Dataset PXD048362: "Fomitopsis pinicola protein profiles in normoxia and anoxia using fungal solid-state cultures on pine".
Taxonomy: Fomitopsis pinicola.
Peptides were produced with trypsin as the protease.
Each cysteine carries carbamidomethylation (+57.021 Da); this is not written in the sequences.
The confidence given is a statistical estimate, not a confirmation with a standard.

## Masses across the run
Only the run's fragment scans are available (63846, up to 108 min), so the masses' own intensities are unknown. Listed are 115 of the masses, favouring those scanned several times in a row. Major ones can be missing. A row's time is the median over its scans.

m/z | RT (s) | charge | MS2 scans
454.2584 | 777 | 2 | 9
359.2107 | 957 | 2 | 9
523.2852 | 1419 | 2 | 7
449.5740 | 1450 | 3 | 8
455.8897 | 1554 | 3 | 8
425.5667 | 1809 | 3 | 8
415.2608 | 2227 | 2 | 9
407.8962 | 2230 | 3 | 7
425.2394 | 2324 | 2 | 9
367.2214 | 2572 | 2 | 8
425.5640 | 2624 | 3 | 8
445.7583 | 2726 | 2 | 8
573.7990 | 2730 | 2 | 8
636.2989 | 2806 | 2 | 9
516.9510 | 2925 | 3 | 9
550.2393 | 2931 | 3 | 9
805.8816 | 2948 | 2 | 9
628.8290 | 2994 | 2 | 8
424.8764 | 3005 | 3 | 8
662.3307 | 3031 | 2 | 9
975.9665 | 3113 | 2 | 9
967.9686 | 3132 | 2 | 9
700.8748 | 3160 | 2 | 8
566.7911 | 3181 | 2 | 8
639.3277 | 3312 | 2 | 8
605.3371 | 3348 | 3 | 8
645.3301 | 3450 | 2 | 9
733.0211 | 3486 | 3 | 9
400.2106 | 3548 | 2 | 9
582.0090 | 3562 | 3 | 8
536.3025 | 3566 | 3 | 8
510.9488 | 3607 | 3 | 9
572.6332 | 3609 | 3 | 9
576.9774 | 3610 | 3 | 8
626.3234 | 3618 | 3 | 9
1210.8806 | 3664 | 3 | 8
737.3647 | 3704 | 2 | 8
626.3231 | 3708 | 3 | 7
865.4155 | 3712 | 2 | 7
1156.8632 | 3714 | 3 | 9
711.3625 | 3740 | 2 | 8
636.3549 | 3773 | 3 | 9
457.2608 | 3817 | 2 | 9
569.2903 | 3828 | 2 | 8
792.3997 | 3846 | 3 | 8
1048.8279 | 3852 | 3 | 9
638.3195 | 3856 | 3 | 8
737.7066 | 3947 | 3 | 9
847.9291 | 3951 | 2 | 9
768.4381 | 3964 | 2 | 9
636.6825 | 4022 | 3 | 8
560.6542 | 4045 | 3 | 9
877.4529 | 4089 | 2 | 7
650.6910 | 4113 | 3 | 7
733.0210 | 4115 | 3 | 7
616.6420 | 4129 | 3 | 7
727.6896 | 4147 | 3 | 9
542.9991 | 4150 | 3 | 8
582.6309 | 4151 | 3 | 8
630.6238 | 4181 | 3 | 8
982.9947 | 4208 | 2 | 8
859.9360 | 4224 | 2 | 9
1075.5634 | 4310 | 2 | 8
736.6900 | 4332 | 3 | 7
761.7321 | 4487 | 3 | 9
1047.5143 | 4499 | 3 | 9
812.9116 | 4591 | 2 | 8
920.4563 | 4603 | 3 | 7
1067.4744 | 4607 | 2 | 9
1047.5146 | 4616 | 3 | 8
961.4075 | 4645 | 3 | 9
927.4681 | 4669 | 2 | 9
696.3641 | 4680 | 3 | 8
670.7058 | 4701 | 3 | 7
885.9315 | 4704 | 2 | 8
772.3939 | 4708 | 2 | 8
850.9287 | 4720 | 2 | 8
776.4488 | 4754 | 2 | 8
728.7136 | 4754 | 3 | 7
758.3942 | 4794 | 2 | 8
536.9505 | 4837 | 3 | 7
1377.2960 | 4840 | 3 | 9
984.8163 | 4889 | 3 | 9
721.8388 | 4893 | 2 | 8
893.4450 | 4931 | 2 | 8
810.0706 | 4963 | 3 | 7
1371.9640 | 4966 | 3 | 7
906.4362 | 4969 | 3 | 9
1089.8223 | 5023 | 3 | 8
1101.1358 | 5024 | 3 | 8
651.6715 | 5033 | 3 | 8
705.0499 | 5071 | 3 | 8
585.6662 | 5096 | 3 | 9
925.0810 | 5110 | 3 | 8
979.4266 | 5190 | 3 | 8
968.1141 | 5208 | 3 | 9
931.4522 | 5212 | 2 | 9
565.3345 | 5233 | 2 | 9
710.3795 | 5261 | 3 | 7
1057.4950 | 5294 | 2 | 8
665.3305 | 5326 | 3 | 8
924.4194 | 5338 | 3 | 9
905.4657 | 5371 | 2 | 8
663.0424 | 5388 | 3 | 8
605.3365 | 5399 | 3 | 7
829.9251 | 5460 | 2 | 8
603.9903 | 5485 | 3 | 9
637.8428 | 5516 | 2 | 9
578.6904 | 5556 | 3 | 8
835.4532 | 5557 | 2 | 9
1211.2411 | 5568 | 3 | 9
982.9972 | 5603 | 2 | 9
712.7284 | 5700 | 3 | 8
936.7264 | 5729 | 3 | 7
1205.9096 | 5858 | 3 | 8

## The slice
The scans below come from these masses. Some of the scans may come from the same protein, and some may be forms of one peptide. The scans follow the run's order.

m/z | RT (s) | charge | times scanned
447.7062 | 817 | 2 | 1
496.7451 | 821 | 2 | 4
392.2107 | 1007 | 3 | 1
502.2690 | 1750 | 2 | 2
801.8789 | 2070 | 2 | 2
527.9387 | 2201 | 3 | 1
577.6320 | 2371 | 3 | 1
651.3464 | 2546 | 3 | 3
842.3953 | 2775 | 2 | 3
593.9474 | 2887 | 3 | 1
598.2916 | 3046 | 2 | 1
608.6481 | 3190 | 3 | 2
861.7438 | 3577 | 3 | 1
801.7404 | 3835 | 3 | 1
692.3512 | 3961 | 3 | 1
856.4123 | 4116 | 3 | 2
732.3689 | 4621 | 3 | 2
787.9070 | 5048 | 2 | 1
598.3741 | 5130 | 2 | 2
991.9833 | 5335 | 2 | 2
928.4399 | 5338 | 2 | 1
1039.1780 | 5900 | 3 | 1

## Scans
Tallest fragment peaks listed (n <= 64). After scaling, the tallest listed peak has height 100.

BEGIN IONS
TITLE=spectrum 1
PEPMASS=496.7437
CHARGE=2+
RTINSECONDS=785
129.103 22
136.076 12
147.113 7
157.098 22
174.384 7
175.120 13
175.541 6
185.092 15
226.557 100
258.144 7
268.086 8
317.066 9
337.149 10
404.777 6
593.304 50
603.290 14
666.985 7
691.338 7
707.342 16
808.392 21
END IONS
Possible peptides:
* SPTNPSYAR [confident]
From: Uncharacterized protein (FOMPIDRAFT_1024751, S8E079, Fomitopsis schrenkii)
Peak annotations: 136.076 (immonium Y), 157.098 (a2), 175.120 (y1), 185.092 (b2), 258.144 (a3), 593.304 (y5), 707.342 (y6), 808.392 (y7)

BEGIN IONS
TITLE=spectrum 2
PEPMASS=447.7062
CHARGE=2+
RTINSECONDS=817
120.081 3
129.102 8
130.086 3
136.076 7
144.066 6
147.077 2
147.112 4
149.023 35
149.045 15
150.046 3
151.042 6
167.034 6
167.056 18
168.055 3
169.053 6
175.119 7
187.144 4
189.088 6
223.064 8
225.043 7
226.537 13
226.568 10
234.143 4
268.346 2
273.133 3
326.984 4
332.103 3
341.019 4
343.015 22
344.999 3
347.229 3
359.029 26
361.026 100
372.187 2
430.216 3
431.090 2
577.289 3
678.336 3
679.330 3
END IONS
Possible peptides:
* DTTDDLSK [fairly confident]
From: NEDD8-activating enzyme E1 regulatory subunit (FOMPIDRAFT_62763, S8EB36, Fomitopsis schrenkii)
Peak annotations: 129.102 (y1-H2O), 130.086 (y1-NH3), 147.112 (y1), 189.088 (a2), 234.143 (y2), 347.229 (y3), 577.289 (y5), 678.336 (y6)

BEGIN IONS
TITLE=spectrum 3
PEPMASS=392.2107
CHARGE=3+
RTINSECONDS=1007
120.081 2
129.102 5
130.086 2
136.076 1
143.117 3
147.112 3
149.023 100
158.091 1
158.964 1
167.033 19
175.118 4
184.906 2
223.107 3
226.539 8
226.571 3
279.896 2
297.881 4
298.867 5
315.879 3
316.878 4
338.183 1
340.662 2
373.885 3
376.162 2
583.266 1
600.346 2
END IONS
Possible peptides:
* KKGSSGAHSTSK [doubtful]
From: Ubiquitin-like protease family profile domain-containing protein (FOMPIDRAFT_1133265, S8EZH7, Fomitopsis schrenkii), if the peptide is right
Peak annotations: 129.102 (b2²⁺), 130.086 (y1-NH3), 147.112 (y1)

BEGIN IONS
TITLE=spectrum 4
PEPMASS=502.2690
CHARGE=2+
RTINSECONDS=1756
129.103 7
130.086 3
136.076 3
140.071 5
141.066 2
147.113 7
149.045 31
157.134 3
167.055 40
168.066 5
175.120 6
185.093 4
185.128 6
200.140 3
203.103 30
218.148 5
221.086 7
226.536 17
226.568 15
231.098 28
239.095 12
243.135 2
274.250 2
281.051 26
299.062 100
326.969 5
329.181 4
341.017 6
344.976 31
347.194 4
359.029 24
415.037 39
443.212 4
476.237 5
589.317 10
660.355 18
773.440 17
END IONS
Possible peptides:
* TEIALEEAK [confident]
From: Glutathione S-transferase C-terminal-like protein (FOMPIDRAFT_160129, S8ENV8, Fomitopsis schrenkii)
Peak annotations: 129.103 (y1-H2O), 130.086 (y1-NH3), 147.113 (y1), 200.140 (y2-H2O), 203.103 (a2), 218.148 (y2), 231.098 (b2), 329.181 (y3-H2O), 347.194 (y3), 443.212 (int. ALEE), 476.237 (y4), 589.317 (y5), 660.355 (y6), 773.440 (y7)

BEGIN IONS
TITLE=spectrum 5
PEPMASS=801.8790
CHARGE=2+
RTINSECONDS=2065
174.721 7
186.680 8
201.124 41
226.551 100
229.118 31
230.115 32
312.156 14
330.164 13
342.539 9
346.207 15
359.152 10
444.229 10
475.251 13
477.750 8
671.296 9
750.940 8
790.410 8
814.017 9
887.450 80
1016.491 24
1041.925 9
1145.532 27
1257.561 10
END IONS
Possible peptides:
* DITQEEPSEVEAQK [confident]
From: Succinate--CoA ligase [ADP-forming] subunit beta, mitochondrial (FOMPIDRAFT_1124906, S8E1R9, Fomitopsis schrenkii)
Peak annotations: 201.124 (a2), 229.118 (b2), 230.115 (int. TQ), 312.156 (b3-H2O), 330.164 (b3), 346.207 (y3), 444.229 (y8²⁺), 475.251 (y4), 887.450 (y8), 1016.491 (y9), 1145.532 (y10), 1257.561 (b11)

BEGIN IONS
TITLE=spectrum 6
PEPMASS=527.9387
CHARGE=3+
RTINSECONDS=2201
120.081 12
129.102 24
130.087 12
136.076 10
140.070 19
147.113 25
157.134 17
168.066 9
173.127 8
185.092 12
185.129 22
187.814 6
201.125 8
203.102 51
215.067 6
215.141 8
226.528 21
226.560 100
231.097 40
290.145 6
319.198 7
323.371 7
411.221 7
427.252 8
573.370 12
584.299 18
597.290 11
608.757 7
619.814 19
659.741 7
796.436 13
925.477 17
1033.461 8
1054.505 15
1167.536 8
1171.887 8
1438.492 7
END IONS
Relative to scan 4, the neutral mass is about 578.27 Da heavier. Recurring here: that scan's b2 and y1. Shifted by that mass: that scan's y3 to 925.477 (y8 here), y4 to 1054.505 (y9 here).
Possible peptides:
* TEIALEEAKADYTK [confident]
From: Glutathione S-transferase C-terminal-like protein (FOMPIDRAFT_160129, S8ENV8, Fomitopsis schrenkii)
Peak annotations: 129.102 (y1-H2O), 130.087 (y1-NH3), 136.076 (immonium Y), 147.113 (y1), 203.102 (a2), 231.097 (b2), 290.145 (y5-H2O²⁺), 411.221 (y3), 427.252 (int. EIAL), 584.299 (y10²⁺), 597.290 (y5), 619.814 (y11²⁺), 925.477 (y8), 1054.505 (y9)

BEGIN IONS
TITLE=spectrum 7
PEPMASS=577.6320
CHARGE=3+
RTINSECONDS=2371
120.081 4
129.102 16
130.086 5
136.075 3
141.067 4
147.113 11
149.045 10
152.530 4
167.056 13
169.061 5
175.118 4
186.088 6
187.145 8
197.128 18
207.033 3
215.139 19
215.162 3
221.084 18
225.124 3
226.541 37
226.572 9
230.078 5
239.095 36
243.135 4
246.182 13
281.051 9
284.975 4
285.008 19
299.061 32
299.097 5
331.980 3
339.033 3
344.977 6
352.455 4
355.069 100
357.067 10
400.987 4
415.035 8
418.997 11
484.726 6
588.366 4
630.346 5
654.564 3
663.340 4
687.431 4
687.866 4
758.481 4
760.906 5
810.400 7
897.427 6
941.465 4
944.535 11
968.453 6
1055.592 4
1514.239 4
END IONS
Possible peptides:
* ELNDSVEGEAVVKDVK [confident]
From: NEDD8-activating enzyme E1 regulatory subunit (FOMPIDRAFT_62763, S8EB36, Fomitopsis schrenkii)
Peak annotations: 129.102 (y1-H2O), 130.086 (y1-NH3), 147.113 (y1), 215.139 (a2), 225.124 (b2-H2O), 243.135 (b2), 246.182 (y2), 588.366 (y5), 630.346 (y12²⁺), 687.431 (y6), 687.866 (y13²⁺), 758.481 (y7), 944.535 (y9), 1055.592 (y10-H2O)

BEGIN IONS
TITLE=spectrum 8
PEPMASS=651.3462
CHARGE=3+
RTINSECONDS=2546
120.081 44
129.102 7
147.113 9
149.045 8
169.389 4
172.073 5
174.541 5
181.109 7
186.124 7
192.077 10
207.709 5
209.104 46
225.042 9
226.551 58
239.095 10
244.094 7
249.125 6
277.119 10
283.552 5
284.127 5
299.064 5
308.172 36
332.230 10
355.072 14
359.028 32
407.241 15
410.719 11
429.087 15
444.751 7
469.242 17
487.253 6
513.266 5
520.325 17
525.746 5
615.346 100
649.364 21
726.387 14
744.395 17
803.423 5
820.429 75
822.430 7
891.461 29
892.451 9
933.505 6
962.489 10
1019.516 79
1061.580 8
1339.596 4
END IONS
Possible peptides:
* AHVVLENGIGAFEPGEGKK [confident]
From: Glutathione S-transferase C-terminal-like protein (FOMPIDRAFT_160129, S8ENV8, Fomitopsis schrenkii)
Peak annotations: 120.081 (immonium F), 129.102 (y1-H2O), 147.113 (y1), 172.073 (int. NG), 181.109 (a2), 186.124 (int. GK), 209.104 (b2), 244.094 (int. EN), 249.125 (int. FE-CO), 277.119 (int. FE), 308.172 (b3), 332.230 (y3), 407.241 (b4), 410.719 (b8²⁺), 469.242 (int. PGEGK), 487.253 (b10-NH3²⁺), 520.325 (b5), 615.346 (y6), 649.364 (b6), 726.387 (y7-H2O), 744.395 (y7), 820.429 (b8), 891.461 (y8), 933.505 (b9), 962.489 (y9), 1019.516 (y10), 1061.580 (b11)

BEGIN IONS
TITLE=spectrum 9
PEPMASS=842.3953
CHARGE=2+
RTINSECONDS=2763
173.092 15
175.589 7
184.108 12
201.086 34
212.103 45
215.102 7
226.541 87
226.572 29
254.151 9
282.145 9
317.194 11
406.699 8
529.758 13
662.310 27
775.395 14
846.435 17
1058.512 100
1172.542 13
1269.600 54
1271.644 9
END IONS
Possible peptides:
* EAVDPNPDAITEDAAR [confident]
From: Proteasome subunit beta (FOMPIDRAFT_144359, S8FEL5, Fomitopsis schrenkii)
Peak annotations: 173.092 (a2), 184.108 (int. PN-CO), 201.086 (b2), 212.103 (int. PN), 215.102 (int. VD), 282.145 (b3-H2O), 317.194 (y3), 529.758 (y10²⁺), 662.310 (y6), 775.395 (y7), 846.435 (y8), 1058.512 (y10), 1172.542 (y11), 1269.600 (y12)

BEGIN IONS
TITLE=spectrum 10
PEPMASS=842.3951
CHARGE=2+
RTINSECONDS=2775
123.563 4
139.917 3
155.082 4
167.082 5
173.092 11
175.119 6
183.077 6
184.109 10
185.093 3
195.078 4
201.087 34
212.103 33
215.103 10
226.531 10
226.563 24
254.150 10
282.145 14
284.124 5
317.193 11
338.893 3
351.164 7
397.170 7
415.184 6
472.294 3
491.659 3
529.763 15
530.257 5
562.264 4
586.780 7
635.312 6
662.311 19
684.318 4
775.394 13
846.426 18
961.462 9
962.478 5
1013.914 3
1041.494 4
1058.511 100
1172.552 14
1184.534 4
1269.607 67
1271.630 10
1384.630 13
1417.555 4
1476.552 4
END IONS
The same precursor as scan 9 and at about the same time. The peaks in common include that scan's y3, y6, y7, y8, y10, y10²⁺, y11 and y12.
Possible peptides:
* EAVDPNPDAITEDAAR [confident]
From: Proteasome subunit beta (FOMPIDRAFT_144359, S8FEL5, Fomitopsis schrenkii)
Peak annotations: 173.092 (a2), 175.119 (y1), 183.077 (b2-H2O), 184.109 (int. PN-CO), 201.087 (b2), 212.103 (int. PN), 215.103 (int. VD), 282.145 (b3-H2O), 284.124 (int. PDA), 317.193 (y3), 397.170 (b4-H2O), 415.184 (b4), 529.763 (y10²⁺), 586.780 (y11²⁺), 635.312 (y12²⁺), 662.311 (y6), 775.394 (y7), 846.426 (y8), 961.462 (y9), 1041.494 (y10-NH3), 1058.511 (y10), 1172.552 (y11), 1269.607 (y12), 1384.630 (y13)

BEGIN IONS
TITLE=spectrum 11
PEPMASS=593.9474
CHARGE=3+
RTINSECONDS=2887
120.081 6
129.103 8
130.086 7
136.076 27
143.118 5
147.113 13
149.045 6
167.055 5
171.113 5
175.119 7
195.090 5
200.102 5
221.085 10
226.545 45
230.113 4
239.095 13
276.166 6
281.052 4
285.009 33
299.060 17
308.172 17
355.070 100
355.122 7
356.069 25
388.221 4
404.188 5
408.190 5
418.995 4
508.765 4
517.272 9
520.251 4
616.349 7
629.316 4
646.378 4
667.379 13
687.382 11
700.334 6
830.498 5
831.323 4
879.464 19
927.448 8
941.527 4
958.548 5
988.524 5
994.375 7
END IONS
Possible peptides:
* ENASHEYYVAVLNDR [fairly confident]
From: Succinate--CoA ligase [ADP-forming] subunit beta, mitochondrial (FOMPIDRAFT_1124906, S8E1R9, Fomitopsis schrenkii)
Peak annotations: 136.076 (immonium Y), 175.119 (y1), 404.188 (y3), 517.272 (y4), 616.349 (y5), 687.382 (y6), 831.323 (b7), 994.375 (b8)

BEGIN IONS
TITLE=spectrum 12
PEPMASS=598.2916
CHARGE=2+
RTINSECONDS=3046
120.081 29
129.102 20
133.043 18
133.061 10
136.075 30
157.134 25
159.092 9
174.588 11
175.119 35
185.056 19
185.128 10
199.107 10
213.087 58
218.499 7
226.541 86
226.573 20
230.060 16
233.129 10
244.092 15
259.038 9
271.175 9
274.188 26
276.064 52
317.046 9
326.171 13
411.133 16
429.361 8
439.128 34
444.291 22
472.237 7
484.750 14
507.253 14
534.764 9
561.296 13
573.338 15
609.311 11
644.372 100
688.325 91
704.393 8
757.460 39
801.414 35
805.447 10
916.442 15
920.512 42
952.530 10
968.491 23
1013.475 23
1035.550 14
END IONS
Possible peptides:
* CDYIAEGVIR [confident]
From: Succinate--CoA ligase [ADP-forming] subunit beta, mitochondrial (FOMPIDRAFT_1124906, S8E1R9, Fomitopsis schrenkii)
Peak annotations: 133.043 (a1), 136.075 (immonium Y), 175.119 (y1), 271.175 (y2-NH3), 276.064 (b2), 411.133 (a3), 439.128 (b3), 444.291 (y4), 573.338 (y5), 644.372 (y6), 757.460 (y7), 920.512 (y8), 1035.550 (y9)

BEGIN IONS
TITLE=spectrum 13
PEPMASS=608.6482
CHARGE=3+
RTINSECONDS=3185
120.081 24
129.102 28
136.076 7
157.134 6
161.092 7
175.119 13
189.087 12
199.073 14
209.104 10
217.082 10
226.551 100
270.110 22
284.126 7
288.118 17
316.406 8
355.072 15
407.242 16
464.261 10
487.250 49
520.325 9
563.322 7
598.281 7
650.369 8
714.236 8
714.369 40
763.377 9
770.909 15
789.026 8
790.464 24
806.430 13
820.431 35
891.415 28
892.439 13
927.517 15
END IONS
Relative to scan 8, the neutral mass is about 128.09 Da lighter. Shared peaks include scan 8's b2, b4, b5 and b8. Moved by the same mass: scan 8's y6 to 487.250 (y5 here), y8 to 763.377 (y7 here), y10 to 891.415 (y9 here).
Possible peptides:
* AHVVLENGIGAFEPGEGK [fairly confident]
From: Glutathione S-transferase C-terminal-like protein (FOMPIDRAFT_160129, S8ENV8, Fomitopsis schrenkii)
Peak annotations: 120.081 (immonium F), 129.102 (y1-H2O), 209.104 (b2), 284.126 (int. EPG), 407.242 (b4), 487.250 (y5), 520.325 (b5), 598.281 (y6-H2O), 763.377 (y7), 820.431 (b8), 891.415 (y9)

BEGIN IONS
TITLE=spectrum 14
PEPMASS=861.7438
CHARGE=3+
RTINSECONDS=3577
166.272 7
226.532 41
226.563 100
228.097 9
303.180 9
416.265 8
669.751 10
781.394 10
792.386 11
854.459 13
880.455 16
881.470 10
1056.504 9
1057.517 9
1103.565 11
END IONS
Possible peptides:
* LHAVGDSTVIGASGDM[Oxidation]SDFQYIQR [fairly confident]
From: Proteasome subunit beta (FOMPIDRAFT_144359, S8FEL5, Fomitopsis schrenkii)
Peak annotations: 303.180 (y2), 416.265 (y3), 781.394 (b8), 854.459 (y6), 880.455 (b9)

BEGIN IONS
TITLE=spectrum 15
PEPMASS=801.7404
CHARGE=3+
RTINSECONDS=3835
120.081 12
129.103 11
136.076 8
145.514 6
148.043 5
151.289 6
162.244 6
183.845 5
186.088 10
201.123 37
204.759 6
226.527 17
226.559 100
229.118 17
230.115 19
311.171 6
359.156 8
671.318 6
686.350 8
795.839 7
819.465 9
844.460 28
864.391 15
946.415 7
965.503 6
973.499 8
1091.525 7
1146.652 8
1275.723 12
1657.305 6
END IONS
Compared with scan 5, the neutral mass is about 800.46 Da heavier. Recurring here: that scan's b2. Shifted by that mass, divided by the ion's charge: that scan's y3 to 1146.652 (y10 here), y4 to 1275.723 (y11 here), y8²⁺ to 844.460 (y15²⁺ here).
Possible peptides:
* DITQEEPSEVEAQKANLNFIK [fairly confident]
From: Succinate--CoA ligase [ADP-forming] subunit beta, mitochondrial (FOMPIDRAFT_1124906, S8E1R9, Fomitopsis schrenkii)
Peak annotations: 120.081 (immonium F), 129.103 (y1-H2O), 201.123 (a2), 229.118 (b2), 359.156 (int. TQE), 819.465 (y7), 844.460 (y15²⁺), 973.499 (y17²⁺), 1146.652 (y10), 1275.723 (y11)

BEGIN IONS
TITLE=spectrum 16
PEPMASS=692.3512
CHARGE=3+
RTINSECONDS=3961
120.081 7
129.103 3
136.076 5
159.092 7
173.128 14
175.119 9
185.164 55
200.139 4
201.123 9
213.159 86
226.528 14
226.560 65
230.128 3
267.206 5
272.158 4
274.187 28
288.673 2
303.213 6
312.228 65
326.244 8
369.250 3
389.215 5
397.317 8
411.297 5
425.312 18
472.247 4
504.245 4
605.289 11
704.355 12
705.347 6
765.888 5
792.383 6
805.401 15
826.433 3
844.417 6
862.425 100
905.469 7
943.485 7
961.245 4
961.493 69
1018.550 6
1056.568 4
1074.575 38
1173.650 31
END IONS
Possible peptides:
* SLAWSPDSNVLISASEDKR [fairly confident]
From: Uncharacterized protein (FOMPIDRAFT_1036622, S8FHK0, Fomitopsis schrenkii)
Peak annotations: 159.092 (immonium W), 173.128 (a2), 175.119 (y1), 201.123 (b2), 272.158 (b3), 303.213 (y2), 705.347 (y6), 765.888 (y14²⁺), 792.383 (y7), 905.469 (y8), 1018.550 (y9)

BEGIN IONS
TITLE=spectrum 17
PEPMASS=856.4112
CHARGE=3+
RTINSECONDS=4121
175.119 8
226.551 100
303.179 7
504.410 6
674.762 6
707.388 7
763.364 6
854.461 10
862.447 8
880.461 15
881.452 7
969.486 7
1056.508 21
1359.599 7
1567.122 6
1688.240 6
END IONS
Against scan 14, this peptide measures about 16.00 Da lighter. Recurring here: scan 14's b9, y2 and y6.
Possible peptides:
* LHAVGDSTVIGASGDMSDFQYIQR [fairly confident]
From: Proteasome subunit beta (FOMPIDRAFT_144359, S8FEL5, Fomitopsis schrenkii)
Peak annotations: 175.119 (y1), 303.179 (y2), 707.388 (y5), 763.364 (b8-H2O), 854.461 (y6), 862.447 (b9-H2O), 880.461 (b9), 969.486 (y7), 1056.508 (y8), 1359.599 (y11)

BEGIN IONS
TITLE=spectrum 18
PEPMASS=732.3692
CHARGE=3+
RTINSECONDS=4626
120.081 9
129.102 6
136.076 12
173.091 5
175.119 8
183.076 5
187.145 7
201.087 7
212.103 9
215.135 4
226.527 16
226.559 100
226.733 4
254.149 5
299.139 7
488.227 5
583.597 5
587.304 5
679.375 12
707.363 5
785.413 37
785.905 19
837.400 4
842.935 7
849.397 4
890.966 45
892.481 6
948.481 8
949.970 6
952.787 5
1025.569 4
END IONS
Against scan 10, the neutral mass is about 511.31 Da heavier. Recurring here: scan 10's b2 and y1. Shifted by that mass, divided by the ion's charge: scan 10's y10²⁺ to 785.413 (y14²⁺ here), y12²⁺ to 890.966 (y16²⁺ here).
Possible peptides:
* EAVDPNPDAITEDAAREILR [fairly confident]
From: Proteasome subunit beta (FOMPIDRAFT_144359, S8FEL5, Fomitopsis schrenkii)
Peak annotations: 173.091 (a2), 175.119 (y1), 183.076 (b2-H2O), 201.087 (b2), 679.375 (y12²⁺), 785.413 (y14²⁺), 890.966 (y16²⁺), 948.481 (y17²⁺)

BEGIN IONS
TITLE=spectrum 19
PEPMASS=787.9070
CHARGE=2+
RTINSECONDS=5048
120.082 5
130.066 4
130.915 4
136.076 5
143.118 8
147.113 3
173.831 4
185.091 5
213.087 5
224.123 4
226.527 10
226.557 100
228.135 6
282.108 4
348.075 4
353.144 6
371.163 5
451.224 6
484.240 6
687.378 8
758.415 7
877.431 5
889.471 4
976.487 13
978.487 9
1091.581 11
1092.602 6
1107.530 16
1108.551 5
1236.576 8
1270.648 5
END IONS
Possible peptides:
* DPSAIITTPIDFER [fairly confident]
From: Succinate--CoA ligase [ADP-forming] subunit beta, mitochondrial (FOMPIDRAFT_1124906, S8E1R9, Fomitopsis schrenkii)
Peak annotations: 120.082 (immonium F), 185.091 (a2), 213.087 (b2), 282.108 (b3-H2O), 353.144 (b4-H2O), 371.163 (b4), 451.224 (y3), 484.240 (b5), 877.431 (y7), 978.487 (y8), 1091.581 (y9)

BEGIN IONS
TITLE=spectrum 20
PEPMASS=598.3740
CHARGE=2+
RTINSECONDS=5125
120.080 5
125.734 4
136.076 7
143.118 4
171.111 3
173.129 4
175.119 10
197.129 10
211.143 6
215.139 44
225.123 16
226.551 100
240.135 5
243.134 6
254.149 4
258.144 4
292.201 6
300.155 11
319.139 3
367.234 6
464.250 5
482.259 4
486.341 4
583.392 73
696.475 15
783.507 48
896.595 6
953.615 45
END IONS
Possible peptides:
* ELGLSIPLVVR [confident]
From: Succinate--CoA ligase [ADP-forming] subunit beta, mitochondrial (FOMPIDRAFT_1124906, S8E1R9, Fomitopsis schrenkii)
Peak annotations: 143.118 (int. LG-CO), 171.111 (int. LG), 175.119 (y1), 211.143 (int. IP), 215.139 (a2), 225.123 (b2-H2O), 240.135 (int. GLS-H2O), 243.134 (b2), 258.144 (int. GLS), 292.201 (y5²⁺), 300.155 (b3), 482.259 (b5-H2O), 486.341 (y4), 583.392 (y5), 696.475 (y6), 783.507 (y7), 896.595 (y8), 953.615 (y9)

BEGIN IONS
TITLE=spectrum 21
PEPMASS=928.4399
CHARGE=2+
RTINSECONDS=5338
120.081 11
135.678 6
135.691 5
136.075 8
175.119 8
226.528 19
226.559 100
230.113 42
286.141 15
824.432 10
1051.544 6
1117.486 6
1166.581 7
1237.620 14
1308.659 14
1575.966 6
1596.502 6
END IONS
Possible peptides:
* DGIMMAADNLASYGSLAR [fairly confident]
From: Proteasome subunit beta (FOMPIDRAFT_144359, S8FEL5, Fomitopsis schrenkii)
Peak annotations: 136.075 (immonium Y), 175.119 (y1), 286.141 (b3), 824.432 (y8), 1051.544 (y10), 1166.581 (y11), 1237.620 (y12), 1308.659 (y13)

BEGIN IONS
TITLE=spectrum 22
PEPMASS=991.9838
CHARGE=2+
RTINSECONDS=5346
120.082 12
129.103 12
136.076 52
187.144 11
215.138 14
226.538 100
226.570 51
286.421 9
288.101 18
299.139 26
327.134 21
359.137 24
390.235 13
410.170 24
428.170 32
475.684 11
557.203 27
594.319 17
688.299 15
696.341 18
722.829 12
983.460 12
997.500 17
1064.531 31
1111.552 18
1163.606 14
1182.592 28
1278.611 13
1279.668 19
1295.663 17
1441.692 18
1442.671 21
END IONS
Possible peptides:
* [Acetyl]-MNASELLANTLSPDAHTR [fairly confident]
From: Importin-95 (DAEQUDRAFT_769338, A0A165LTR8, Daedalea quercina)
Peak annotations: 288.101 (b2), 359.137 (b3), 557.203 (b5-H2O), 688.299 (b6), 696.341 (y6), 983.460 (parent-NH3²⁺), 997.500 (y9), 1111.552 (y10), 1182.592 (y11), 1295.663 (y12)

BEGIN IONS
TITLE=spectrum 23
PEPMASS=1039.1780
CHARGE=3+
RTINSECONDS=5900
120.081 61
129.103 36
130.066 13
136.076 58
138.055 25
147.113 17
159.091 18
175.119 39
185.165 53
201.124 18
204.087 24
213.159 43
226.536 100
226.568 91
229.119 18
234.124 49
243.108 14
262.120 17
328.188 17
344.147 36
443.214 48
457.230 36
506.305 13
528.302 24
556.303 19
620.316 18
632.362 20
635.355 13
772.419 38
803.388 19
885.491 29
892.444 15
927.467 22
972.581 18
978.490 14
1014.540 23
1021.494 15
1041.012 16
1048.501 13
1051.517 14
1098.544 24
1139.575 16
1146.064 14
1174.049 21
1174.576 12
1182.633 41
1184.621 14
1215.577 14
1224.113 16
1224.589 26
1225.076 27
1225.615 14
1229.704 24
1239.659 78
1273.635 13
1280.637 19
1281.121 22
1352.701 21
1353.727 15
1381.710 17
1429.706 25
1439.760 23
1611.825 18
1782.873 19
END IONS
Possible peptides:
* VLDDIITDEFTAGDGNSLGPAEIHEFLAR [confident]
From: Proteasome subunit beta (FOMPIDRAFT_144359, S8FEL5, Fomitopsis schrenkii)
Peak annotations: 120.081 (immonium F), 175.119 (y1), 185.165 (a2), 213.159 (b2), 328.188 (b3), 344.147 (int. LDD), 443.214 (b4), 457.230 (int. LDDI), 506.305 (y4), 528.302 (a5), 556.303 (b5), 620.316 (y11²⁺), 635.355 (y5), 772.419 (y6), 885.491 (y7), 927.467 (y18²⁺), 1014.540 (y8), 1051.517 (y20²⁺), 1182.633 (y10), 1215.577 (y23-NH3²⁺), 1239.659 (y11), 1280.637 (y24²⁺), 1439.760 (y13), 1782.873 (y17)

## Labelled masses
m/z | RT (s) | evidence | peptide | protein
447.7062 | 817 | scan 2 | DTTDDLSK | NEDD8-activating enzyme E1 regulatory subunit (S8EB36)
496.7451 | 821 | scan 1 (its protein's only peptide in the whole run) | SPTNPSYAR | Uncharacterized protein (S8E079) (rests on one peptide)
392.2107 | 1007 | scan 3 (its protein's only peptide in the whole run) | KKGSSGAHSTSK (only a guess) | Ubiquitin-like protease family profile domain-containing protein (S8EZH7), if the peptide is right (rests on one peptide)
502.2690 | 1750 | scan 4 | TEIALEEAK | Glutathione S-transferase C-terminal-like protein (S8ENV8)
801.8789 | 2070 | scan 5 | DITQEEPSEVEAQK | Succinate--CoA ligase [ADP-forming] subunit beta, mitochondrial (S8E1R9)
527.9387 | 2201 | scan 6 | TEIALEEAKADYTK | Glutathione S-transferase C-terminal-like protein (S8ENV8)
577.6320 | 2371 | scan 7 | ELNDSVEGEAVVKDVK | NEDD8-activating enzyme E1 regulatory subunit (S8EB36)
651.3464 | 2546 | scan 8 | AHVVLENGIGAFEPGEGKK | Glutathione S-transferase C-terminal-like protein (S8ENV8)
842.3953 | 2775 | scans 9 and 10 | EAVDPNPDAITEDAAR | Proteasome subunit beta (S8FEL5)
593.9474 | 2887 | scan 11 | ENASHEYYVAVLNDR | Succinate--CoA ligase [ADP-forming] subunit beta, mitochondrial (S8E1R9)
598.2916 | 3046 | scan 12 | CDYIAEGVIR | Succinate--CoA ligase [ADP-forming] subunit beta, mitochondrial (S8E1R9)
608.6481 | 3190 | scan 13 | AHVVLENGIGAFEPGEGK | Glutathione S-transferase C-terminal-like protein (S8ENV8)
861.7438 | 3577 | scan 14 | LHAVGDSTVIGASGDM[Oxidation]SDFQYIQR | Proteasome subunit beta (S8FEL5)
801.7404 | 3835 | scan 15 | DITQEEPSEVEAQKANLNFIK | Succinate--CoA ligase [ADP-forming] subunit beta, mitochondrial (S8E1R9)
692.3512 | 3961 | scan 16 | SLAWSPDSNVLISASEDKR | Uncharacterized protein (S8FHK0)
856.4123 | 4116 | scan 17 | LHAVGDSTVIGASGDMSDFQYIQR | Proteasome subunit beta (S8FEL5)
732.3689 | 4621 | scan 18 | EAVDPNPDAITEDAAREILR | Proteasome subunit beta (S8FEL5)
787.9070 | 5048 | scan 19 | DPSAIITTPIDFER | Succinate--CoA ligase [ADP-forming] subunit beta, mitochondrial (S8E1R9)
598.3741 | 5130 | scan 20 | ELGLSIPLVVR | Succinate--CoA ligase [ADP-forming] subunit beta, mitochondrial (S8E1R9)
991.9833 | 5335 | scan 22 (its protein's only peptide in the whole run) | [Acetyl]-MNASELLANTLSPDAHTR | Importin-95 (A0A165LTR8) (rests on one peptide)
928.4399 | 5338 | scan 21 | DGIMMAADNLASYGSLAR | Proteasome subunit beta (S8FEL5)
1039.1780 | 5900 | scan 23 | VLDDIITDEFTAGDGNSLGPAEIHEFLAR | Proteasome subunit beta (S8FEL5)

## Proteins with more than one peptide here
- Scans 2 and 7: 2 peptides of NEDD8-activating enzyme E1 regulatory subunit (FOMPIDRAFT_62763, S8EB36, Fomitopsis schrenkii). These scans cover residues 113-128 and 154-161 of its 534 residues.
- Scans 4, 6, 8 and 13: 4 peptides of Glutathione S-transferase C-terminal-like protein (FOMPIDRAFT_160129, S8ENV8, Fomitopsis schrenkii). These scans cover residues 19-32 and 171-189 of its 237 residues.
- Scans 5, 11, 12, 15, 19 and 20: 6 peptides of Succinate--CoA ligase [ADP-forming] subunit beta, mitochondrial (FOMPIDRAFT_1124906, S8E1R9, Fomitopsis schrenkii). These scans cover residues 131-145, 169-182, 264-284, 355-364 and 368-378 of its 417 residues.
- Scans 9, 10, 14, 17, 18, 21 and 23: 5 peptides of Proteasome subunit beta (FOMPIDRAFT_144359, S8FEL5, Fomitopsis schrenkii). These scans cover residues 59-76, 83-135 and 193-212 of its 265 residues.